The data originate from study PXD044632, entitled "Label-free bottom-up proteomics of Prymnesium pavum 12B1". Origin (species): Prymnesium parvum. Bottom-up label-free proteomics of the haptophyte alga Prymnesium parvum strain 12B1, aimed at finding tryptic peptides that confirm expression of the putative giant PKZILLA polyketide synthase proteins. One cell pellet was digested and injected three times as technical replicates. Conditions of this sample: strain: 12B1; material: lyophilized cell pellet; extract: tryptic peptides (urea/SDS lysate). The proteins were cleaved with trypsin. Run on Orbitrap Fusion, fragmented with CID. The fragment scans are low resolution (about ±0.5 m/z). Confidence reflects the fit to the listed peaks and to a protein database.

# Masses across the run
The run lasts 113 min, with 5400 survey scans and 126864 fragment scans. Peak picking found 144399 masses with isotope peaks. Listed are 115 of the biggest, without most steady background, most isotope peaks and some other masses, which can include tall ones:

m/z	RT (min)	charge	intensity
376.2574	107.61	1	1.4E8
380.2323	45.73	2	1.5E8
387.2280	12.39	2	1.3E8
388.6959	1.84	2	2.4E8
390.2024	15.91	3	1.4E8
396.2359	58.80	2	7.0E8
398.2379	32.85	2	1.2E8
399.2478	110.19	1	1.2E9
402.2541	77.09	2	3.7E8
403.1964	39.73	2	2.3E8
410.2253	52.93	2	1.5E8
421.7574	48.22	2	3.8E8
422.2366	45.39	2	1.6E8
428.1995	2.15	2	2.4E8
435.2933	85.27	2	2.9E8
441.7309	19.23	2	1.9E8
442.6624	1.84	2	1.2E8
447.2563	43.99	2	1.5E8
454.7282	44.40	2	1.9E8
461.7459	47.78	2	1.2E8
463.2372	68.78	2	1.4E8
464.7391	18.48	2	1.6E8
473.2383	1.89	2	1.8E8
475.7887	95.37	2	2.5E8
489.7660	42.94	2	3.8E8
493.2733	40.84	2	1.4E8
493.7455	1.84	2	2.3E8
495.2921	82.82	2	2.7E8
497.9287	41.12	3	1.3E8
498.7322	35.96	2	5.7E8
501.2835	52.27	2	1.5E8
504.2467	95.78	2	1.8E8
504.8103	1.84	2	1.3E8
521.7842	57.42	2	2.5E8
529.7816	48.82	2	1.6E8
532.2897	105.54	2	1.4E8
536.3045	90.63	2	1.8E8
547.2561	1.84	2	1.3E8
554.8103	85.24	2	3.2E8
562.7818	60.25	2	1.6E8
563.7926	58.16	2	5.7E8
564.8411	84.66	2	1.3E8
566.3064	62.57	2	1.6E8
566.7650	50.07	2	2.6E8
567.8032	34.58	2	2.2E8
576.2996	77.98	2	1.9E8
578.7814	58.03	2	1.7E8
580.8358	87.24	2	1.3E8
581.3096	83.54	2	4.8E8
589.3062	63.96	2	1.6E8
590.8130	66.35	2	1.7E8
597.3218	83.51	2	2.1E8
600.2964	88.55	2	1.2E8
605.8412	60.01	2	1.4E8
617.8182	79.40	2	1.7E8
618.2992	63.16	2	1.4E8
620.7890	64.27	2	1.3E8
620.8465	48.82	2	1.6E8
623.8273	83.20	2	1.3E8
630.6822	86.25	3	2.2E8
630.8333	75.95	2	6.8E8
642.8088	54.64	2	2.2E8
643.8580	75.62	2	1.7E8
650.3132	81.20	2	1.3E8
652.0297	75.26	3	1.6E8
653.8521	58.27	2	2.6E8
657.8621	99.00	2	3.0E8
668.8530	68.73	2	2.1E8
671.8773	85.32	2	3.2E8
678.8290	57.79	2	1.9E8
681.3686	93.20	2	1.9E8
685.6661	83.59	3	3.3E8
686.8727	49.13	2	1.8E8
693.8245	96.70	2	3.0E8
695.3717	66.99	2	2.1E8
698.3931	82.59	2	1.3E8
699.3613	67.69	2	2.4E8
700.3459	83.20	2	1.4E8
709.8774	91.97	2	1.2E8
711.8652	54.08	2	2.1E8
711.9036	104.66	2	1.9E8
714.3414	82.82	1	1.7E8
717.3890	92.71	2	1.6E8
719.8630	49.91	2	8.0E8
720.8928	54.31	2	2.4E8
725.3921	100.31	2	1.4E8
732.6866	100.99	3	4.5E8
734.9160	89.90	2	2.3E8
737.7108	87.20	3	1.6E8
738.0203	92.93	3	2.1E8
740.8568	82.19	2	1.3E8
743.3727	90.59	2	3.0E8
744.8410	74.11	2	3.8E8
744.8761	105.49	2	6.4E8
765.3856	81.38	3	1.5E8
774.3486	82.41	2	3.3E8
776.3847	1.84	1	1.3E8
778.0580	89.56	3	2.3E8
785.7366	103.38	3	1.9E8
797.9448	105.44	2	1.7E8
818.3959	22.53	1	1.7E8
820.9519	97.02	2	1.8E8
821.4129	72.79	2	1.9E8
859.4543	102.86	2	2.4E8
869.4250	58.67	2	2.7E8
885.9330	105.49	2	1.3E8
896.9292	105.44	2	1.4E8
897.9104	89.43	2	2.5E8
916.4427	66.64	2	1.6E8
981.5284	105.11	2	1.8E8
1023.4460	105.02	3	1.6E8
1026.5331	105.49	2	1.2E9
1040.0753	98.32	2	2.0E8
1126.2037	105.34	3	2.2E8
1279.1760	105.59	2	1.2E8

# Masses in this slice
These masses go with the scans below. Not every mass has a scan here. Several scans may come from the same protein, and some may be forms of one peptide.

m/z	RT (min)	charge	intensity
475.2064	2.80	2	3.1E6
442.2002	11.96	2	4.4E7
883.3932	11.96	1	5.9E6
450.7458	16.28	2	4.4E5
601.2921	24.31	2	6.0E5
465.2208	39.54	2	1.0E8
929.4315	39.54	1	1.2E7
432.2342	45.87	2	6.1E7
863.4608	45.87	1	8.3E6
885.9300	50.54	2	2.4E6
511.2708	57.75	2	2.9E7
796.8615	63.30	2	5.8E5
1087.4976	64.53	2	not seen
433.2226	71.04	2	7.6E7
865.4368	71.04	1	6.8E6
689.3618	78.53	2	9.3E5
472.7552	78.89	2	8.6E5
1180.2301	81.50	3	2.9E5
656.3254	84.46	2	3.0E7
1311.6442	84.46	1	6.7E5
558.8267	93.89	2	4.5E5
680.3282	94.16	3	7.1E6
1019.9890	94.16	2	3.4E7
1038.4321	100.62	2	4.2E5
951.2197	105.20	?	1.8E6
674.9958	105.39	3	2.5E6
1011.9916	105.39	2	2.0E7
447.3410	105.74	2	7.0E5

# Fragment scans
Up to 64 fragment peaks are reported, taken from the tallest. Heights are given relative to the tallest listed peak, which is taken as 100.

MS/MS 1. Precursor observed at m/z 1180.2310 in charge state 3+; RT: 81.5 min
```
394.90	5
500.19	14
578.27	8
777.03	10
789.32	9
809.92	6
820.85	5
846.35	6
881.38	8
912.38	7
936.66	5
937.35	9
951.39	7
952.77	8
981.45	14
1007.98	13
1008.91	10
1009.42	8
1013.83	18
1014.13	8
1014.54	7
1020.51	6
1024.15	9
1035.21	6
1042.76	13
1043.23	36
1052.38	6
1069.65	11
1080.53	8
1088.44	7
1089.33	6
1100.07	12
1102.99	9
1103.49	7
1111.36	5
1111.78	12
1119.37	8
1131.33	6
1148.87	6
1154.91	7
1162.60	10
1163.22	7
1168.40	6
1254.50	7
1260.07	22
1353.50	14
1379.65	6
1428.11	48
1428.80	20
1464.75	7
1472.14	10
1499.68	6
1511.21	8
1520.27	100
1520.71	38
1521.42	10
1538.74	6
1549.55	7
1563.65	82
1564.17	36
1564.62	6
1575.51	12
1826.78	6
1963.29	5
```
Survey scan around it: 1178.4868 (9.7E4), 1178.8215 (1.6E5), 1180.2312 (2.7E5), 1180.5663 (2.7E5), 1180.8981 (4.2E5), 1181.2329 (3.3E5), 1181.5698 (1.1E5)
Identified fragments:
1575.51 y14
881.38 y16++
1052.38 y20++
1102.99 y21++
1260.07 y24++
1379.65 y27++
1428.11 y28++
952.77 y28+++
1472.14 y29++
981.45 y29+++
1520.27 y30++
1013.83 y30+++
1563.65 y31++
1043.23 y31+++
500.19 b5
1020.51 b11
951.39 y18-H2O++
1511.21 y30-H2O++
1007.98 y30-H2O+++
Sequence: ADLISPSPPAASQVTSPSAADSPEWSDSSTRPQAK
Confidence in the match: 0.90
Source protein: Mitochondrial inner membrane protease ATP23 (AB1Y20_021679, A0AB34JKG4)

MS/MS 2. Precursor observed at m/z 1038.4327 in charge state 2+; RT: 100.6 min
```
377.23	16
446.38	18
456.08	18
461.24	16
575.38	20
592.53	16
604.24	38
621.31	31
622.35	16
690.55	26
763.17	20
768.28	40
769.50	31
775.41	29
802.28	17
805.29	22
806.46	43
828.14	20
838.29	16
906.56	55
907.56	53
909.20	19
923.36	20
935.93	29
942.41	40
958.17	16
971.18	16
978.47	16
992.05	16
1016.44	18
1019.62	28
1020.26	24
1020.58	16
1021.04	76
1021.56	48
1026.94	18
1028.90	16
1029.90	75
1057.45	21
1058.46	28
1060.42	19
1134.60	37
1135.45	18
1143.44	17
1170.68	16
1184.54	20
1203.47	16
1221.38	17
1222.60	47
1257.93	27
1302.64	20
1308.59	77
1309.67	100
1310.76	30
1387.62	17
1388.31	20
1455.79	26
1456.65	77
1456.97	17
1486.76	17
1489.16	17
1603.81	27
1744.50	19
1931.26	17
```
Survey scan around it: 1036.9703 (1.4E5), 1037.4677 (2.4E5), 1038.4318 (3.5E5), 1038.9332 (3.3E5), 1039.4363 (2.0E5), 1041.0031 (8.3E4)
Identified fragments:
446.38 y4
575.38 y5
690.55 y6
906.56 y8
1019.62 y9
1134.60 y10
1308.59 y12
1455.79 y13
802.28 y14++
621.31 b6
768.28 b7
942.41 b9
1057.45 b10
1170.68 b11
456.08 b5-H2O
1029.90 parent-H2O++
622.35 b6 isotope
1135.45 y10 isotope
Sequence: GGDEDFFSSDLTDDELSAR
Confidence in the match: 0.99
Source protein: AB hydrolase-1 domain-containing protein (AB1Y20_017212, A0AB34ICH7)

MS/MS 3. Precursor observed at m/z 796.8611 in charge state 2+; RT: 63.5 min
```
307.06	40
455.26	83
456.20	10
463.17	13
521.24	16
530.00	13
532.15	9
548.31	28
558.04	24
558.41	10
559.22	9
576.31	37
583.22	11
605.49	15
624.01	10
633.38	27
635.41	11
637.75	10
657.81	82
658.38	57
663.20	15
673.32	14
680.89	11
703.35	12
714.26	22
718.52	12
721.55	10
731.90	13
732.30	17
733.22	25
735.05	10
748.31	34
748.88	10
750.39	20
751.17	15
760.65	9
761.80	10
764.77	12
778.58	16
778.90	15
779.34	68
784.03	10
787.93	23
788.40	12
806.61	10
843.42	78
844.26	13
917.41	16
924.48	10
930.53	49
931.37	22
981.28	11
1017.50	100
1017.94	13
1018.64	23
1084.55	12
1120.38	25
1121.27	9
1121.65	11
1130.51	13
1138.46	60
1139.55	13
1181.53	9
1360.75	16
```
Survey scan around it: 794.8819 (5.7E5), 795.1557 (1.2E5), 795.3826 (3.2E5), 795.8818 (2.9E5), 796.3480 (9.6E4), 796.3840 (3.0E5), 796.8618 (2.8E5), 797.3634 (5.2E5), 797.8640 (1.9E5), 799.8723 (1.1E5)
Identified fragments:
455.26 y5
583.22 y6
843.42 y8
930.53 y9
1017.50 y10
1130.51 y11
1360.75 y13
680.89 y13++
463.17 b4
576.31 b5
663.20 b6
750.39 b7
1138.46 b10
732.30 b7-H2O
548.31 a5
787.93 parent-H2O++
456.20 y5 isotope
844.26 y8 isotope
931.37 y9 isotope
1139.55 b10 isotope
Sequence: TMDDISSPYQPGGPK
Confidence in the match: 0.99
Source protein: Uncharacterized protein (AB1Y20_013387, A0AB34IGJ4)

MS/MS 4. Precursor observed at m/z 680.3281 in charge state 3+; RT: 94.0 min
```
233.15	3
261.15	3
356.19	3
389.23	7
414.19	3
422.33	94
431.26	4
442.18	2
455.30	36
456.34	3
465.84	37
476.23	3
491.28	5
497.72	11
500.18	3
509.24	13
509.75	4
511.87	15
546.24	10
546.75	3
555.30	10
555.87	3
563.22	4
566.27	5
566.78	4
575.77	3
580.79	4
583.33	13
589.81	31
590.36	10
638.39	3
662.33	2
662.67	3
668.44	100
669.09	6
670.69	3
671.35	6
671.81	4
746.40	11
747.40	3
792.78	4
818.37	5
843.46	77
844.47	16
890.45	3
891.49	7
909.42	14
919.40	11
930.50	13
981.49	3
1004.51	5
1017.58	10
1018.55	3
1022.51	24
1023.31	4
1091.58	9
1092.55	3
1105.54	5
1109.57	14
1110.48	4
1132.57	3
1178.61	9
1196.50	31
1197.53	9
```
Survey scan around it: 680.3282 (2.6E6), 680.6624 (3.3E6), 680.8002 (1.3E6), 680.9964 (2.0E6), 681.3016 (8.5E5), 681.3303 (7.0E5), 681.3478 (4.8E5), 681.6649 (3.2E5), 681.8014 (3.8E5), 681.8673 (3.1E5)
Relative to scan 3, the neutral mass is about 446.25 Da heavier. The peaks in common include that scan's y5, y6, y8, y9 and y10. Moved by the same mass: that scan's b4 to 909.42 (b8 here), b5 to 1022.51 (b9 here), b6 to 1109.57 (b10 here), b7 to 1196.50 (b11 here).
Identified fragments:
455.30 y5
583.33 y6
746.40 y7
843.46 y8
422.33 y8++
930.50 y9
465.84 y9++
1017.58 y10
509.24 y10++
431.26 b4
909.42 b8
1022.51 b9
511.87 b9++
1109.57 b10
555.30 b10++
1196.50 b11
891.49 b8-H2O
1004.51 b9-H2O
1091.58 b10-H2O
546.24 b10-H2O++
1178.61 b11-H2O
589.81 b11-H2O++
638.39 b12-H2O++
456.34 y5 isotope
747.40 y7 isotope
844.47 y8 isotope
1018.55 y10 isotope
1092.55 b10-H2O isotope
1110.48 b10 isotope
1197.53 b11 isotope
Sequence: IGIFTM(ox)DDISSPYQPGGPK
Confidence in the match: 0.90
Source protein: Uncharacterized protein (AB1Y20_013387, A0AB34IGJ4)

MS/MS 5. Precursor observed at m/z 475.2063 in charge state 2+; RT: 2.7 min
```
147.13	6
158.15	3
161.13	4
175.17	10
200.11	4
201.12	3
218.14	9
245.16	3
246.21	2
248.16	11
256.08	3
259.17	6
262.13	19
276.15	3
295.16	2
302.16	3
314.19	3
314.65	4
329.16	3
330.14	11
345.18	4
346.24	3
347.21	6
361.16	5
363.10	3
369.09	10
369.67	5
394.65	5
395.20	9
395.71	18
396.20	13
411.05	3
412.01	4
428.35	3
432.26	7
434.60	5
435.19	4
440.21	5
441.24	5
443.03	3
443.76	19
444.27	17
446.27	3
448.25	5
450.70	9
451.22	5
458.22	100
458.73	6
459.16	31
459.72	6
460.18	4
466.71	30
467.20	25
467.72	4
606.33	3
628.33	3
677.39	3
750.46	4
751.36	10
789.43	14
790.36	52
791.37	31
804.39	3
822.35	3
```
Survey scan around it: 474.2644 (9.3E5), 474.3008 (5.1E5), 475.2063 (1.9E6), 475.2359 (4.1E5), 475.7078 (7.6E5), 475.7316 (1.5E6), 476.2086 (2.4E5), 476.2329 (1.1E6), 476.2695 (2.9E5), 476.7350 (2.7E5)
Identified fragments: none made
Sequence: unknown

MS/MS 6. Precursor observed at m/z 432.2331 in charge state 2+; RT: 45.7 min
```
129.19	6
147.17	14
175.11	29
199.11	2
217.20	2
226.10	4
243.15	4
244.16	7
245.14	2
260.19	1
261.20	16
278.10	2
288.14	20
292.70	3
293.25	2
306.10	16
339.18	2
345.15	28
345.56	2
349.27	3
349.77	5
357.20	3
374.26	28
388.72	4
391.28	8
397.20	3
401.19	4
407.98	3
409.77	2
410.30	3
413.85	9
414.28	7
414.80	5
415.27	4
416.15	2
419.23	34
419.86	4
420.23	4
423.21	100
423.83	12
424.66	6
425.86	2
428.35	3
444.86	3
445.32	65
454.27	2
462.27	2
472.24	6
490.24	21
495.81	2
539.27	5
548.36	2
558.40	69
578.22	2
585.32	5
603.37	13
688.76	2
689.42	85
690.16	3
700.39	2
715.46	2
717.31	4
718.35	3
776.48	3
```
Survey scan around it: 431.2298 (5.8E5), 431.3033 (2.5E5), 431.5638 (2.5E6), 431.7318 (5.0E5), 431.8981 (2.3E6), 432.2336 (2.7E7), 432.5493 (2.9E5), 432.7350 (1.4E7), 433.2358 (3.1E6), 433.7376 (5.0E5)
Identified fragments:
147.17 y1
261.20 y2
374.26 y3
445.32 y4
558.40 y5
689.42 y6
345.15 y6++
776.48 y7
388.72 y7++
175.11 b2
306.10 b3
419.23 b4
490.24 b5
603.37 b6
717.31 b7
129.19 y1-H2O
243.15 y2-H2O
244.16 y2-NH3
428.35 y4-NH3
288.14 b3-H2O
401.19 b4-H2O
472.24 b5-H2O
585.32 b6-H2O
278.10 a3
391.28 a4
423.21 parent-H2O++
Sequence: SSMLALNK
Confidence in the match: 0.99
Source protein: Uncharacterized protein (AB1Y20_013387, A0AB34IGJ4)

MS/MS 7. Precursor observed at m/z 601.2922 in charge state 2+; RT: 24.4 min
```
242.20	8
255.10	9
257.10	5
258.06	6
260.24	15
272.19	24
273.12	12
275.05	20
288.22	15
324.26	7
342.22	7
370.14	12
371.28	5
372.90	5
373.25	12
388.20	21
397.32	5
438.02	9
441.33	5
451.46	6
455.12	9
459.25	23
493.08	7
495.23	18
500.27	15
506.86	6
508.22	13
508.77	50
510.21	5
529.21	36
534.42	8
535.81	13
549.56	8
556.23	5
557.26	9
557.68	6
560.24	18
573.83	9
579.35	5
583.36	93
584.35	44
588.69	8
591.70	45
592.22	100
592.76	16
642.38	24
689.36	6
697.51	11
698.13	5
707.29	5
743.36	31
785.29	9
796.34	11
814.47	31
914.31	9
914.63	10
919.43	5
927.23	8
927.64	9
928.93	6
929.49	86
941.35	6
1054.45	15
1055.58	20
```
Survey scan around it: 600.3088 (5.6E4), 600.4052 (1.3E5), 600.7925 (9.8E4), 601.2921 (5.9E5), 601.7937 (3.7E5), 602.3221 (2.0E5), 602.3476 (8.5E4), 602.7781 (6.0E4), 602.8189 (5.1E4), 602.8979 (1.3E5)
Identified fragments:
275.05 y2
495.23 y4
642.38 y5
743.36 y6
814.47 y7
929.49 y8
529.21 y9++
388.20 b4
459.25 b5
560.24 b6
707.29 b7
1055.58 b10
257.10 y2-H2O
255.10 b3-H2O
370.14 b4-H2O
441.33 b5-H2O
689.36 b7-H2O
592.22 parent-H2O++
Sequence: SGKDATFGYQK
Confidence in the match: 0.99
Source protein: Uncharacterized protein (AB1Y20_013387, A0AB34IGJ4)

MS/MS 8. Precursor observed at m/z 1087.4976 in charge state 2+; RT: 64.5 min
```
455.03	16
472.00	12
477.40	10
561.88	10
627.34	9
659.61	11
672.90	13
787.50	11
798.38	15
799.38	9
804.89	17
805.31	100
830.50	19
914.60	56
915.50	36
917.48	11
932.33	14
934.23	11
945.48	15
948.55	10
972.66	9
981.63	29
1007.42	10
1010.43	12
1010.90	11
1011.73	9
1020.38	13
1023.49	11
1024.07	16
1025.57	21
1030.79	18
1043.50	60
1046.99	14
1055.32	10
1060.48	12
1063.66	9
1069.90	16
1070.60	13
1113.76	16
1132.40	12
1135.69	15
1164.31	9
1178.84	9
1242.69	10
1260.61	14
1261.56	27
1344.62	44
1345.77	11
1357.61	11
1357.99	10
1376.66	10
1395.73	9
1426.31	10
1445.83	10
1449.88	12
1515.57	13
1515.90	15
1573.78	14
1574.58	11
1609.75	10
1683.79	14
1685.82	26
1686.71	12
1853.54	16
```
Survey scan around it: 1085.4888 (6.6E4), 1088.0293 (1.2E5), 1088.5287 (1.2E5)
Identified fragments: none made
Sequence: no peptide assigned

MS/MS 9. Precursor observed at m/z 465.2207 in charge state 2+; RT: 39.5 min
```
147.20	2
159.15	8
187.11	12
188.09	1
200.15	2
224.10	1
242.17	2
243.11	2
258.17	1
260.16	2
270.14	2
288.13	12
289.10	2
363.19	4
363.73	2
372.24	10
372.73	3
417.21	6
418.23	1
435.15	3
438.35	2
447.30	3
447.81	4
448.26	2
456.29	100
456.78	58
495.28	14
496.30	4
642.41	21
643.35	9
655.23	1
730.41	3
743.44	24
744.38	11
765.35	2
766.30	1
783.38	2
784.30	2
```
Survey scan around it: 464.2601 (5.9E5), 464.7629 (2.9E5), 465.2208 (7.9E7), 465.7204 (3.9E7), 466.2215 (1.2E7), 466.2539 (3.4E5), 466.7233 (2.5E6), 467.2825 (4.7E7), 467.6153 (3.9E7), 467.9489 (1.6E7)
Compared with scan 7, the neutral mass is about 272.14 Da lighter. Recurring here: scan 7's y4, y5 and y6. Shifted by that mass: scan 7's b5 to 187.11 (b2 here), b6 to 288.13 (b3 here), b7 to 435.15 (b4 here), b10 to 783.38 (b7 here).
Identified fragments:
147.20 y1
438.35 y3
495.28 y4
642.41 y5
743.44 y6
372.24 y6++
187.11 b2
288.13 b3
435.15 b4
783.38 b7
363.19 y6-H2O++
270.14 b3-H2O
417.21 b4-H2O
765.35 b7-H2O
159.15 a2
260.16 a3
456.29 parent-H2O++
496.30 y4 isotope
643.35 y5 isotope
744.38 y6 isotope
Sequence: DATFGYQK
Confidence in the match: 0.99
Source protein: Uncharacterized protein (AB1Y20_013387, A0AB34IGJ4)

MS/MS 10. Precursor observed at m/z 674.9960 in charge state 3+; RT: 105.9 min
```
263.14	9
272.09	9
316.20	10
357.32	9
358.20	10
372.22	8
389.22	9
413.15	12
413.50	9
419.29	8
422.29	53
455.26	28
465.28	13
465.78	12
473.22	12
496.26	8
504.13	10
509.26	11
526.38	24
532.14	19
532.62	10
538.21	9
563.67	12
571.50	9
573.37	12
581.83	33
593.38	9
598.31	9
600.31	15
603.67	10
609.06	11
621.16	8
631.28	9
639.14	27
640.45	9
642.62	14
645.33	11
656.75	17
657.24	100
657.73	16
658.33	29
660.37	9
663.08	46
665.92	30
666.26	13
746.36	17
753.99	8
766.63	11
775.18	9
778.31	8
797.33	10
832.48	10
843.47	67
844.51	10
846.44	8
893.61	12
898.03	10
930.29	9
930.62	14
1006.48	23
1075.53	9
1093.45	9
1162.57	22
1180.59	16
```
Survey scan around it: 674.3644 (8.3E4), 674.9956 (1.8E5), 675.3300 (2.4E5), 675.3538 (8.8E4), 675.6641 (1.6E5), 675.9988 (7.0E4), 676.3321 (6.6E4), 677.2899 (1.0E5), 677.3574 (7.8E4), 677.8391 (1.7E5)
Relative to scan 4, this peptide measures about 16.00 Da lighter. Shared peaks include that scan's y5, y7, y8, y8++, y9++ and y10++. Shifted by that mass: that scan's b9 to 1006.48, b10 to 1093.45, b11 to 1180.59.
Identified fragments:
358.20 y4
455.26 y5
746.36 y7
843.47 y8
422.29 y8++
465.78 y9++
509.26 y10++
797.33 y15++
778.31 b7
1006.48 b9
1093.45 b10
1180.59 b11
645.33 b6-H2O
1075.53 b10-H2O
538.21 b10-H2O++
1162.57 b11-H2O
581.83 b11-H2O++
844.51 y8 isotope
Sequence: IGIFTMDDISSPYQPGGPK
Confidence in the match: 0.99
Source protein: Uncharacterized protein (AB1Y20_013387, A0AB34IGJ4)

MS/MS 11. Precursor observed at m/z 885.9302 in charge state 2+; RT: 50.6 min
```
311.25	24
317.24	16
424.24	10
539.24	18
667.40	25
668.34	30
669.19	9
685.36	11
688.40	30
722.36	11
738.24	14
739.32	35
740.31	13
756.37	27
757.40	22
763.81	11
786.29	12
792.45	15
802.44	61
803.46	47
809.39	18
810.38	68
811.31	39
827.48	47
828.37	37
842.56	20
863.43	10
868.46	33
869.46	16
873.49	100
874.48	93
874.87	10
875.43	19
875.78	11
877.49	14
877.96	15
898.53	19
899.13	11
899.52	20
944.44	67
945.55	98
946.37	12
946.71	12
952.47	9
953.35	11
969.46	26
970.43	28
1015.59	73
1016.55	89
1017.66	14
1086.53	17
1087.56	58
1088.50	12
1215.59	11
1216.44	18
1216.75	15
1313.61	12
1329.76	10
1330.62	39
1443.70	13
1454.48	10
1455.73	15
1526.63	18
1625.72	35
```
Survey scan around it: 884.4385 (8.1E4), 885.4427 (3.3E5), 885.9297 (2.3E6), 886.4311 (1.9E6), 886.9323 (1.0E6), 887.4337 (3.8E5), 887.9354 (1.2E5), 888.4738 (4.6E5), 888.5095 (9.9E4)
Identified fragments:
317.24 y3
688.40 y7
802.44 y8
873.49 y9
944.44 y10
1015.59 y11
1086.53 y12
1215.59 y13
1329.76 y14
722.36 y15++
685.36 b6
756.37 b7
827.48 b8
898.53 b9
969.46 b10
311.25 b3-H2O
424.24 b4-H2O
539.24 b5-NH3
667.40 b6-H2O
668.34 b6-NH3
739.32 b7-NH3
809.39 b8-H2O
810.38 b8-NH3
952.47 b10-NH3
669.19 b6-NH3 isotope
740.31 b7-NH3 isotope
811.31 b8-NH3 isotope
Sequence: EAQLNEAAAANNDAAAVK
Confidence in the match: 0.99
Source protein: Uncharacterized protein (AB1Y20_008044, A0AB34IUC4)

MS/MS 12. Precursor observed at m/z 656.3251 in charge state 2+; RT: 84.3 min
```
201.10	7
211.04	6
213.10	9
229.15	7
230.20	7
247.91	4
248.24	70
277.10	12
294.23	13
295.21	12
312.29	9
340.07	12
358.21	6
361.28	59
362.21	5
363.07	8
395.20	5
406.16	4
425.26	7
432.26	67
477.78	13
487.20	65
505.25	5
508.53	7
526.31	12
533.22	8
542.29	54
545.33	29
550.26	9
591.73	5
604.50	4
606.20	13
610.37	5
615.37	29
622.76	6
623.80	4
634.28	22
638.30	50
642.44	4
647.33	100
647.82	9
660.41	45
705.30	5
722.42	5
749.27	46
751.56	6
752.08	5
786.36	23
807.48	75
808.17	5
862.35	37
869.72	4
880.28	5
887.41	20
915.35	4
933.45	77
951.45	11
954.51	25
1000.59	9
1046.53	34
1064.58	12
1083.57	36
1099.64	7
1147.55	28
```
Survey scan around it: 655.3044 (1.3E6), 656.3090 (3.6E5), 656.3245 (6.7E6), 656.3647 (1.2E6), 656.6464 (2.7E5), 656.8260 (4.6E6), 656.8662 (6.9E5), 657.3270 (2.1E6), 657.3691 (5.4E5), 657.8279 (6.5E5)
Identified fragments:
248.24 y2
361.28 y3
432.26 y4
545.33 y5
660.41 y6
807.48 y7
954.51 y8
477.78 y8++
1083.57 y9
542.29 y9++
591.73 y10++
229.15 b2
358.21 b3
505.25 b4
880.28 b7
951.45 b8
1064.58 b9
230.20 y2-H2O
642.44 y6-H2O
395.20 y7-H2O++
211.04 b2-H2O
340.07 b3-H2O
487.20 b4-H2O
634.28 b5-H2O
749.27 b6-H2O
862.35 b7-H2O
933.45 b8-H2O
1046.53 b9-H2O
1147.55 b10-H2O
201.10 a2
647.33 parent-H2O++
362.21 y3 isotope
Sequence: EVEM(ox)FDLALTK
Confidence in the match: 0.99
Source protein: Uncharacterized protein (AB1Y20_013387, A0AB34IGJ4)

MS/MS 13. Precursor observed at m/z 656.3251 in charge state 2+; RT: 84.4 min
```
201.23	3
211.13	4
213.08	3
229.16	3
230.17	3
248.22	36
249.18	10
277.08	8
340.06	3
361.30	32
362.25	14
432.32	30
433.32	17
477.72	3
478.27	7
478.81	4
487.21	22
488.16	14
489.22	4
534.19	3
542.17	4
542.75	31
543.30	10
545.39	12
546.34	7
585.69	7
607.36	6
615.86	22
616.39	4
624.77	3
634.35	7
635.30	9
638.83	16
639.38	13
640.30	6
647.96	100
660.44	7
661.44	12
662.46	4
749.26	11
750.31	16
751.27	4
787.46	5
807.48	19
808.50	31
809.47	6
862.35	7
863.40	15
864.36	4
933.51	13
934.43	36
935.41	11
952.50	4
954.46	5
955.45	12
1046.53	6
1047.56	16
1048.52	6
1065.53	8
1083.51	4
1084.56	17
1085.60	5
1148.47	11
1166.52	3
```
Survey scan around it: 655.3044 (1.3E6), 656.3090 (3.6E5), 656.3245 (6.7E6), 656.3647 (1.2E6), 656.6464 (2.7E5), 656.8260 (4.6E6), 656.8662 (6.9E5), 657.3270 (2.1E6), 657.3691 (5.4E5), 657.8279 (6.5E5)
The same precursor as scan 12 and at about the same time. The peaks in common include scan 12's y4, y5, y6, y7, y8, y8++, y9 and y9++.
Identified fragments:
248.22 y2
361.30 y3
432.32 y4
545.39 y5
660.44 y6
807.48 y7
954.46 y8
477.72 y8++
1083.51 y9
542.75 y9++
229.16 b2
1065.53 y9-H2O
211.13 b2-H2O
487.21 b4-H2O
634.35 b5-H2O
749.26 b6-H2O
862.35 b7-H2O
933.51 b8-H2O
1046.53 b9-H2O
201.23 a2
Sequence: EVEM(ox)FDLALTK
Confidence in the match: 0.99
Source protein: Uncharacterized protein (AB1Y20_013387, A0AB34IGJ4)

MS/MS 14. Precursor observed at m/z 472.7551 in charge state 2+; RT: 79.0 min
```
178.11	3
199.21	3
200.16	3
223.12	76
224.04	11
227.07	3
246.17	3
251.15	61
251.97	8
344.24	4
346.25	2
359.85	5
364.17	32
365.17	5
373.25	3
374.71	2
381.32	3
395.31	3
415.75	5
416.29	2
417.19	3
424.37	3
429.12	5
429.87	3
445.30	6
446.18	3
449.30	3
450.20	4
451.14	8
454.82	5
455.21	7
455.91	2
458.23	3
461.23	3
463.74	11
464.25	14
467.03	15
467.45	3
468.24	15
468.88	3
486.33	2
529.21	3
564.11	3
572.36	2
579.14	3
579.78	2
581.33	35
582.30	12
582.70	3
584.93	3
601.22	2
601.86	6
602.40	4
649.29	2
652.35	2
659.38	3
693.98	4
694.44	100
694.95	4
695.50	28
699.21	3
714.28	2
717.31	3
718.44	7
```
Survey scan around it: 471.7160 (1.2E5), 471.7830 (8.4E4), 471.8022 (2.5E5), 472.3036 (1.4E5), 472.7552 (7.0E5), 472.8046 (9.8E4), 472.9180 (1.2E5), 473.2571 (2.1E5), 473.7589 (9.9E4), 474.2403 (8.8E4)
Identified fragments:
468.24 y4
581.33 y5
694.44 y6
251.15 b2
364.17 b3
450.20 y4-H2O
346.25 b3-H2O
223.12 a2
463.74 parent-H2O++
365.17 b3 isotope
582.30 y5 isotope
Sequence: SYLLSSFK
Confidence in the match: 0.85
Source protein: Mitochondrial inner membrane protease ATP23 (AB1Y20_021679, A0AB34JKG4)

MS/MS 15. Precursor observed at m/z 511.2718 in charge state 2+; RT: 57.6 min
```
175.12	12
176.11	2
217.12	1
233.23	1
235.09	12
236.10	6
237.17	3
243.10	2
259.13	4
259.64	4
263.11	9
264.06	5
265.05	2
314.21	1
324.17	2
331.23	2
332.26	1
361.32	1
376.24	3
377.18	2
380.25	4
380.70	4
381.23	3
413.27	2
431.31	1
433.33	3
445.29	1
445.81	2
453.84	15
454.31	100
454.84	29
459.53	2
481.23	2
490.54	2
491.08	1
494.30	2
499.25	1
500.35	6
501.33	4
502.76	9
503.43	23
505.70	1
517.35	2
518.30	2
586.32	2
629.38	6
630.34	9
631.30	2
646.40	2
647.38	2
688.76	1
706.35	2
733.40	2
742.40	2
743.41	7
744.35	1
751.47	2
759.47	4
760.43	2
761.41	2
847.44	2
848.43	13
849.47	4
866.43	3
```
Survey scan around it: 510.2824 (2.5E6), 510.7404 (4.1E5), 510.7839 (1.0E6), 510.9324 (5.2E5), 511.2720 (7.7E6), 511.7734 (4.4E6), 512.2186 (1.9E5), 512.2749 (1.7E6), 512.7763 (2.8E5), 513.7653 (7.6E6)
Identified fragments:
175.12 y1
517.35 y4
259.13 y4++
646.40 y5
759.47 y6
380.25 y6++
453.84 y7++
263.11 b2
376.24 b3
500.35 y4-NH3
629.38 y5-NH3
742.40 y6-NH3
235.09 a2
760.43 y6 isotope
Sequence: DFLESVRR
Confidence in the match: 0.99
Source protein: Uncharacterized protein (AB1Y20_013387, A0AB34IGJ4)

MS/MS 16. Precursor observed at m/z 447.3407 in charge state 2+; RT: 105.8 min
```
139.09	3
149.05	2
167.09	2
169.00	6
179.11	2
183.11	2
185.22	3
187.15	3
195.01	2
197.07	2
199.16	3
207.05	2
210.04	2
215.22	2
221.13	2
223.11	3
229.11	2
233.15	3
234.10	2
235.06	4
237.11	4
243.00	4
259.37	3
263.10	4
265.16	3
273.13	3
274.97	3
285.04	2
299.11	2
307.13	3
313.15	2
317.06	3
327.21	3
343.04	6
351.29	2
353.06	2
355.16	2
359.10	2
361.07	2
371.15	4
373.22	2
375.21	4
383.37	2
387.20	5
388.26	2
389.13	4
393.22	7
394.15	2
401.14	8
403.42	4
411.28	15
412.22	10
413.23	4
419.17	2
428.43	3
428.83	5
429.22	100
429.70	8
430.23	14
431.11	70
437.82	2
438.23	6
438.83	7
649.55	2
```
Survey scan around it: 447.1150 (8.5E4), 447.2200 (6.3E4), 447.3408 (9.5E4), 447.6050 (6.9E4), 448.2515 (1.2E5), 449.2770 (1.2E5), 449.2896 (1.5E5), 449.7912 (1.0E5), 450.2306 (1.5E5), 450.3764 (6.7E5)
Identified fragments: none made
Sequence: none found

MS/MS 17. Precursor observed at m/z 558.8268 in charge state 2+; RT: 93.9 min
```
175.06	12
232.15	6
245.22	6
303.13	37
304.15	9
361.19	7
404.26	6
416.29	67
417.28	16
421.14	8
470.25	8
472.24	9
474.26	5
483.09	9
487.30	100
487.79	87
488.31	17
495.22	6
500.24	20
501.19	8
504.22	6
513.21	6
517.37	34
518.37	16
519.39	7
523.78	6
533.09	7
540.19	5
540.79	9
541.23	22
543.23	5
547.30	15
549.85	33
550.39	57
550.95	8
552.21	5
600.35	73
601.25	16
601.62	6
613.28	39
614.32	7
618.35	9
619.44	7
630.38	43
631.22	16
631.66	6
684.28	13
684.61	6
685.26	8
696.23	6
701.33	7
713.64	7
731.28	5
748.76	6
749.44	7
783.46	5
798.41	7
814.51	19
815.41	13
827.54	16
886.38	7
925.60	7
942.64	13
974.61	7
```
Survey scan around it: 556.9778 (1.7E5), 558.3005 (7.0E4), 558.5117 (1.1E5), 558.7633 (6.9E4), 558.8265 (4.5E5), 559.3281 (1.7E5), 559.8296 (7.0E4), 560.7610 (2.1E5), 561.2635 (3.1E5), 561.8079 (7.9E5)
Identified fragments:
175.06 y1
303.13 y2
416.29 y3
487.30 y4
600.35 y5
827.54 y7
974.61 y8
487.79 y8++
404.26 b4
517.37 b5
630.38 b6
701.33 b7
814.51 b8
942.64 b9
470.25 y4-NH3
500.24 b5-NH3
925.60 b9-NH3
549.85 parent-H2O++
417.28 y3 isotope
501.19 b5-NH3 isotope
518.37 b5 isotope
601.25 y5 isotope
631.22 b6 isotope
815.41 b8 isotope
Sequence: AAFNLLALQR
Confidence in the match: 0.99
Source protein: Acyl-CoA thioesterase-like N-terminal HotDog domain-containing protein (AB1Y20_009017, A0AB34K076)

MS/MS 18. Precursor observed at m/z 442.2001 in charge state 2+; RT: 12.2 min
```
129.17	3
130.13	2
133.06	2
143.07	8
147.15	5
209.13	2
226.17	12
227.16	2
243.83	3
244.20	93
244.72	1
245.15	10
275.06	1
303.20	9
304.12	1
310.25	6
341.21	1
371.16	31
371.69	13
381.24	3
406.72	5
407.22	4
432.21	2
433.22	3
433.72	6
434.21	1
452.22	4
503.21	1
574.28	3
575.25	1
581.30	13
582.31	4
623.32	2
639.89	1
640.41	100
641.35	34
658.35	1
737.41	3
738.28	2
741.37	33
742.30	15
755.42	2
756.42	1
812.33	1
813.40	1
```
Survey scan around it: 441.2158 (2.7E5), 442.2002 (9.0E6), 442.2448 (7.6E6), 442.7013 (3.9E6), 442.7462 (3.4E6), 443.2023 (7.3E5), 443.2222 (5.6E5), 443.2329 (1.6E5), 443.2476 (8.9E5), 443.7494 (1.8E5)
Identified fragments:
147.15 y1
310.25 y2
381.24 y3
452.22 y4
581.30 y5
741.37 y6
371.16 y6++
406.72 y7++
143.07 b2
303.20 b3
432.21 b4
503.21 b5
574.28 b6
737.41 b7
129.17 y1-H2O
433.22 parent-H2O++
575.25 b6 isotope
582.31 y5 isotope
738.28 b7 isotope
742.30 y6 isotope
Sequence: AAC(cam)EAAYK
Confidence in the match: 0.99
Source protein: Uncharacterized protein (AB1Y20_013387, A0AB34IGJ4)

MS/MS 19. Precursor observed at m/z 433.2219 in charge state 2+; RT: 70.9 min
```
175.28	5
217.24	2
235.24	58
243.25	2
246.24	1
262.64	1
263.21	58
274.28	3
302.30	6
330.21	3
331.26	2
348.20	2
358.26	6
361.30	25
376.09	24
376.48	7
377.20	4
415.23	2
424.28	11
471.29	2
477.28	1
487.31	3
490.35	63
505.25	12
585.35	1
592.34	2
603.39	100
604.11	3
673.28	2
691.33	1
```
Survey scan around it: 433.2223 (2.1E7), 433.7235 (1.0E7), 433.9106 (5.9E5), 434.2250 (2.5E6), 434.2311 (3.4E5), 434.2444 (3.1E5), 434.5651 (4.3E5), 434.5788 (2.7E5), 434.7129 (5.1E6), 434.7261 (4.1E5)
Compared with scan 15, the neutral mass is about 156.10 Da lighter. Shared peaks include that scan's b2 and y1. Moved by the same mass, divided by the ion's charge: that scan's y4 to 361.30 (y3 here), y5 to 490.35 (y4 here), y6 to 603.39 (y5 here), y6++ to 302.30 (y5++ here).
Identified fragments:
175.28 y1
274.28 y2
361.30 y3
490.35 y4
603.39 y5
302.30 y5++
263.21 b2
505.25 b4
592.34 b5
358.26 b3-H2O
487.31 b4-H2O
235.24 a2
376.09 y6++ or b3
424.28 parent-H2O++
Sequence: DFLESVR
Confidence in the match: 0.99
Source protein: Uncharacterized protein (AB1Y20_013387, A0AB34IGJ4)

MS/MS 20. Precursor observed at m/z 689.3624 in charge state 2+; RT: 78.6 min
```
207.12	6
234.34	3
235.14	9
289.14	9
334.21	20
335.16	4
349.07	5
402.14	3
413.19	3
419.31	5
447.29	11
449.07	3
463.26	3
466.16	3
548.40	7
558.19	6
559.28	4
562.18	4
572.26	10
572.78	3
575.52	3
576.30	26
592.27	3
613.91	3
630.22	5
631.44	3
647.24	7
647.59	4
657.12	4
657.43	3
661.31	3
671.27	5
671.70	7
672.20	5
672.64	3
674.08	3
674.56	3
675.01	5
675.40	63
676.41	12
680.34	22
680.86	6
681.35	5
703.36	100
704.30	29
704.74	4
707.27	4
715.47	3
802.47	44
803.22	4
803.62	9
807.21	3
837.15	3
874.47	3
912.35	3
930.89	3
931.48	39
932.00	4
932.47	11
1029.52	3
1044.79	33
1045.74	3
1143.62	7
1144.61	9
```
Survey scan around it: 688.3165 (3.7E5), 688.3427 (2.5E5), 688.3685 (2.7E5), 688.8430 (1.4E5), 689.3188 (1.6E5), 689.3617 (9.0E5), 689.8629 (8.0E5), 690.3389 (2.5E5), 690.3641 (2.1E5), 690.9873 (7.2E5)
Identified fragments:
349.07 y3
703.36 y7
802.47 y8
931.48 y9
1044.79 y10
1143.62 y11
572.26 y11++
235.14 b2
334.21 b3
447.29 b4
576.30 b5
675.40 b6
1029.52 b10
1144.61 b11
657.43 b6-H2O
207.12 a2
419.31 a4
548.40 a5
680.34 parent-H2O++
676.41 b6 isotope
704.30 y7 isotope
1045.74 y10 isotope
Sequence: YAVLEVPGTVDSK
Confidence in the match: 0.99
Source protein: Alanine--tRNA ligase (AB1Y20_019130, A0AB34JQC2)

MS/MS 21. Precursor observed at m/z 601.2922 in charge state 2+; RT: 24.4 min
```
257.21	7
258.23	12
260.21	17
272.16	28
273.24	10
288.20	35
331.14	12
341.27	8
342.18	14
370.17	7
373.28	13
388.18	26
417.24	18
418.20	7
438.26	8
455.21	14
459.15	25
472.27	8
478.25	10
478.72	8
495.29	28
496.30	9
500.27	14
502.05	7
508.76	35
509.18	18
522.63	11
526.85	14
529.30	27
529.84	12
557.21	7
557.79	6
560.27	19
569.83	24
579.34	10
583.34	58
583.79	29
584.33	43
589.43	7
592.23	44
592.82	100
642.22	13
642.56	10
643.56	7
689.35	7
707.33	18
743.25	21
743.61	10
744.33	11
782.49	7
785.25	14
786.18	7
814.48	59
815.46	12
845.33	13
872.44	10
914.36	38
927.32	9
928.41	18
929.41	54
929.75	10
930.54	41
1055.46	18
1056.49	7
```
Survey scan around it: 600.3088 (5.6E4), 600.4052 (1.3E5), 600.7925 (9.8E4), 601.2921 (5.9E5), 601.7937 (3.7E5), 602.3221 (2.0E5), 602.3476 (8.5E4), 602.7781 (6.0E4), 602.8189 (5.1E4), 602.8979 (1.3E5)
The same precursor as scan 7 and at about the same time. Shared peaks include that scan's b7, b10, y4, y5, y6, y7, y8 and y9++.
Identified fragments:
438.26 y3
495.29 y4
642.22 y5
743.25 y6
814.48 y7
929.41 y8
529.30 y9++
557.79 y10++
388.18 b4
459.15 b5
560.27 b6
707.33 b7
927.32 b9
1055.46 b10
257.21 y2-H2O
478.25 y4-NH3
370.17 b4-H2O
689.35 b7-H2O
592.23 parent-H2O++
496.30 y4 isotope
815.46 y7 isotope
1056.49 b10 isotope
Sequence: SGKDATFGYQK
Confidence in the match: 0.99
Source protein: Uncharacterized protein (AB1Y20_013387, A0AB34IGJ4)

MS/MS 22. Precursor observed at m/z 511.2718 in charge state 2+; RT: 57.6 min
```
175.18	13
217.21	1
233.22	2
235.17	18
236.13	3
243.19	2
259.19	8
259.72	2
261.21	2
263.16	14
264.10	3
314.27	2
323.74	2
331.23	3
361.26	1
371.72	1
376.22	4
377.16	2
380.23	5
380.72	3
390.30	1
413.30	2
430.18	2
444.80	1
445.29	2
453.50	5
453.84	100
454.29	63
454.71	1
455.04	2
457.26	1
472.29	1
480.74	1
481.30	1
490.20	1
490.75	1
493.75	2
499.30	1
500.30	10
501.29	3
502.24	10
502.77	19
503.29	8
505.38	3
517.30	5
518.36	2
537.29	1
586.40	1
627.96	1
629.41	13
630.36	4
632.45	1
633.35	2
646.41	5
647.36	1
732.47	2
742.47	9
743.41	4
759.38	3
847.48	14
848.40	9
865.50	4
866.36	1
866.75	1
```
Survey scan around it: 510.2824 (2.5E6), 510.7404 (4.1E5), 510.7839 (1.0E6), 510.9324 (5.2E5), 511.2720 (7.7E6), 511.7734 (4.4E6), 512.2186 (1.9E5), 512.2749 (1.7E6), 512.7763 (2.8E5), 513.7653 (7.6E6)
The same precursor as scan 15 and at about the same time. Shared peaks include scan 15's b3, y1, y4, y4++, y5, y6, y6++ and y7++.
Identified fragments:
175.18 y1
331.23 y2
517.30 y4
259.19 y4++
646.41 y5
759.38 y6
380.23 y6++
453.84 y7++
263.16 b2
376.22 b3
505.38 b4
847.48 b7
413.30 y3-NH3
500.30 y4-NH3
629.41 y5-NH3
742.47 y6-NH3
235.17 a2
502.24 parent-H2O++
501.29 y4-NH3 isotope
518.36 y4 isotope
630.36 y5-NH3 isotope
647.36 y5 isotope
743.41 y6-NH3 isotope
848.40 b7 isotope
Sequence: DFLESVRR
Confidence in the match: 0.99
Source protein: Uncharacterized protein (AB1Y20_013387, A0AB34IGJ4)

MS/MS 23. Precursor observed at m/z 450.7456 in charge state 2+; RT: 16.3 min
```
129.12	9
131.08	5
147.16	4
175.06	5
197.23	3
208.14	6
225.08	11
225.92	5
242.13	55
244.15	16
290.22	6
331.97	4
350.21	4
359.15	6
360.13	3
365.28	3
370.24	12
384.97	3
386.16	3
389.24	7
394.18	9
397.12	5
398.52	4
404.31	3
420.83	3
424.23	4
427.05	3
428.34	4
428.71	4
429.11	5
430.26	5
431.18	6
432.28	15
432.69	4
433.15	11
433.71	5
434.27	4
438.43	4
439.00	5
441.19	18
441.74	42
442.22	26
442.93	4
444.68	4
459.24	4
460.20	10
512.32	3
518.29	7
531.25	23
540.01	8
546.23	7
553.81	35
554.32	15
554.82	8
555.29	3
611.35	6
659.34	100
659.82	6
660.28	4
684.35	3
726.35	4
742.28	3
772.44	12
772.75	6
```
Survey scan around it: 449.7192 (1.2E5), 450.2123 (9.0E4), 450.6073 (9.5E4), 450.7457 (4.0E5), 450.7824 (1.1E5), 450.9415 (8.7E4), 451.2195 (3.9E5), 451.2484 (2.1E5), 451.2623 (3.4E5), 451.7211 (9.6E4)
Identified fragments:
175.06 y1
290.22 y2
389.24 y3
460.20 y4
531.25 y5
659.34 y6
394.18 y7++
242.13 b2
370.24 b3
441.19 b4
512.32 b5
611.35 b6
726.35 b7
225.08 b2-NH3
424.23 b4-NH3
441.74 parent-H2O++
Sequence: LQQAAVDR
Confidence in the match: 0.99
Source protein: Alanine--tRNA ligase (AB1Y20_019130, A0AB34JQC2)

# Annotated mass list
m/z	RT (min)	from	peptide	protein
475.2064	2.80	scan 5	unknown	-
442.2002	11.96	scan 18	AAC(cam)EAAYK	Uncharacterized protein (A0AB34IGJ4)
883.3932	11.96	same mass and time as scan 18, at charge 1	AAC(cam)EAAYK	Uncharacterized protein (A0AB34IGJ4)
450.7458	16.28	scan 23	LQQAAVDR	Alanine--tRNA ligase (A0AB34JQC2)
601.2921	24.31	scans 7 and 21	SGKDATFGYQK	Uncharacterized protein (A0AB34IGJ4)
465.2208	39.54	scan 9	DATFGYQK	Uncharacterized protein (A0AB34IGJ4)
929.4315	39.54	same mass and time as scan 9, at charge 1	DATFGYQK	Uncharacterized protein (A0AB34IGJ4)
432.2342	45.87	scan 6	SSMLALNK	Uncharacterized protein (A0AB34IGJ4)
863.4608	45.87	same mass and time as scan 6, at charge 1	SSMLALNK	Uncharacterized protein (A0AB34IGJ4)
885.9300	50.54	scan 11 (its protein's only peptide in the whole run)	EAQLNEAAAANNDAAAVK	Uncharacterized protein (A0AB34IUC4) (rests on one peptide)
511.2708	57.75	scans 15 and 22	DFLESVRR	Uncharacterized protein (A0AB34IGJ4)
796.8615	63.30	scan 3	TMDDISSPYQPGGPK	Uncharacterized protein (A0AB34IGJ4)
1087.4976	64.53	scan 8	unknown	-
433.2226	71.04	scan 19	DFLESVR	Uncharacterized protein (A0AB34IGJ4)
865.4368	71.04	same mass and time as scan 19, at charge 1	DFLESVR	Uncharacterized protein (A0AB34IGJ4)
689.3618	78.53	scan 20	YAVLEVPGTVDSK	Alanine--tRNA ligase (A0AB34JQC2)
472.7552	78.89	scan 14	SYLLSSFK	Mitochondrial inner membrane protease ATP23 (A0AB34JKG4)
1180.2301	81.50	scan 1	ADLISPSPPAASQVTSPSAADSPEWSDSSTRPQAK	Mitochondrial inner membrane protease ATP23 (A0AB34JKG4)
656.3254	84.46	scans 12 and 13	EVEM(ox)FDLALTK	Uncharacterized protein (A0AB34IGJ4)
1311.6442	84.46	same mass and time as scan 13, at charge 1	EVEM(ox)FDLALTK	Uncharacterized protein (A0AB34IGJ4)
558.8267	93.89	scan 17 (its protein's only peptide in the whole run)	AAFNLLALQR	Acyl-CoA thioesterase-like N-terminal HotDog domain-containing protein (A0AB34K076) (rests on one peptide)
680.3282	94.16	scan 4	IGIFTM(ox)DDISSPYQPGGPK	Uncharacterized protein (A0AB34IGJ4)
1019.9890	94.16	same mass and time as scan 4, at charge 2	IGIFTM(ox)DDISSPYQPGGPK	Uncharacterized protein (A0AB34IGJ4)
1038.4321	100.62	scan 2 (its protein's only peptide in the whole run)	GGDEDFFSSDLTDDELSAR	AB hydrolase-1 domain-containing protein (A0AB34ICH7) (rests on one peptide)
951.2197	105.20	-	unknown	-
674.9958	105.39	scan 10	IGIFTMDDISSPYQPGGPK	Uncharacterized protein (A0AB34IGJ4)
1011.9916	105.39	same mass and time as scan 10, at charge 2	IGIFTMDDISSPYQPGGPK	Uncharacterized protein (A0AB34IGJ4)
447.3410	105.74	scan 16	unknown	-

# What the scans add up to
- Scans 1 and 14: 2 peptides of Mitochondrial inner membrane protease ATP23 (AB1Y20_021679, A0AB34JKG4). These scans cover residues 168-175 and 276-310 of its 314 residues.
- Scans 3, 4, 6, 7, 9, 10, 12, 13, 15, 18, 19, 21 and 22: 9 peptides of Uncharacterized protein (AB1Y20_013387, A0AB34IGJ4). These scans cover residues 72-101, 121-128, 157-164, 170-177 and 182-192 of its 216 residues.
- Scans 20 and 23: 2 peptides of Alanine--tRNA ligase (AB1Y20_019130, A0AB34JQC2). These scans cover residues 830-837 and 856-868 of its 961 residues.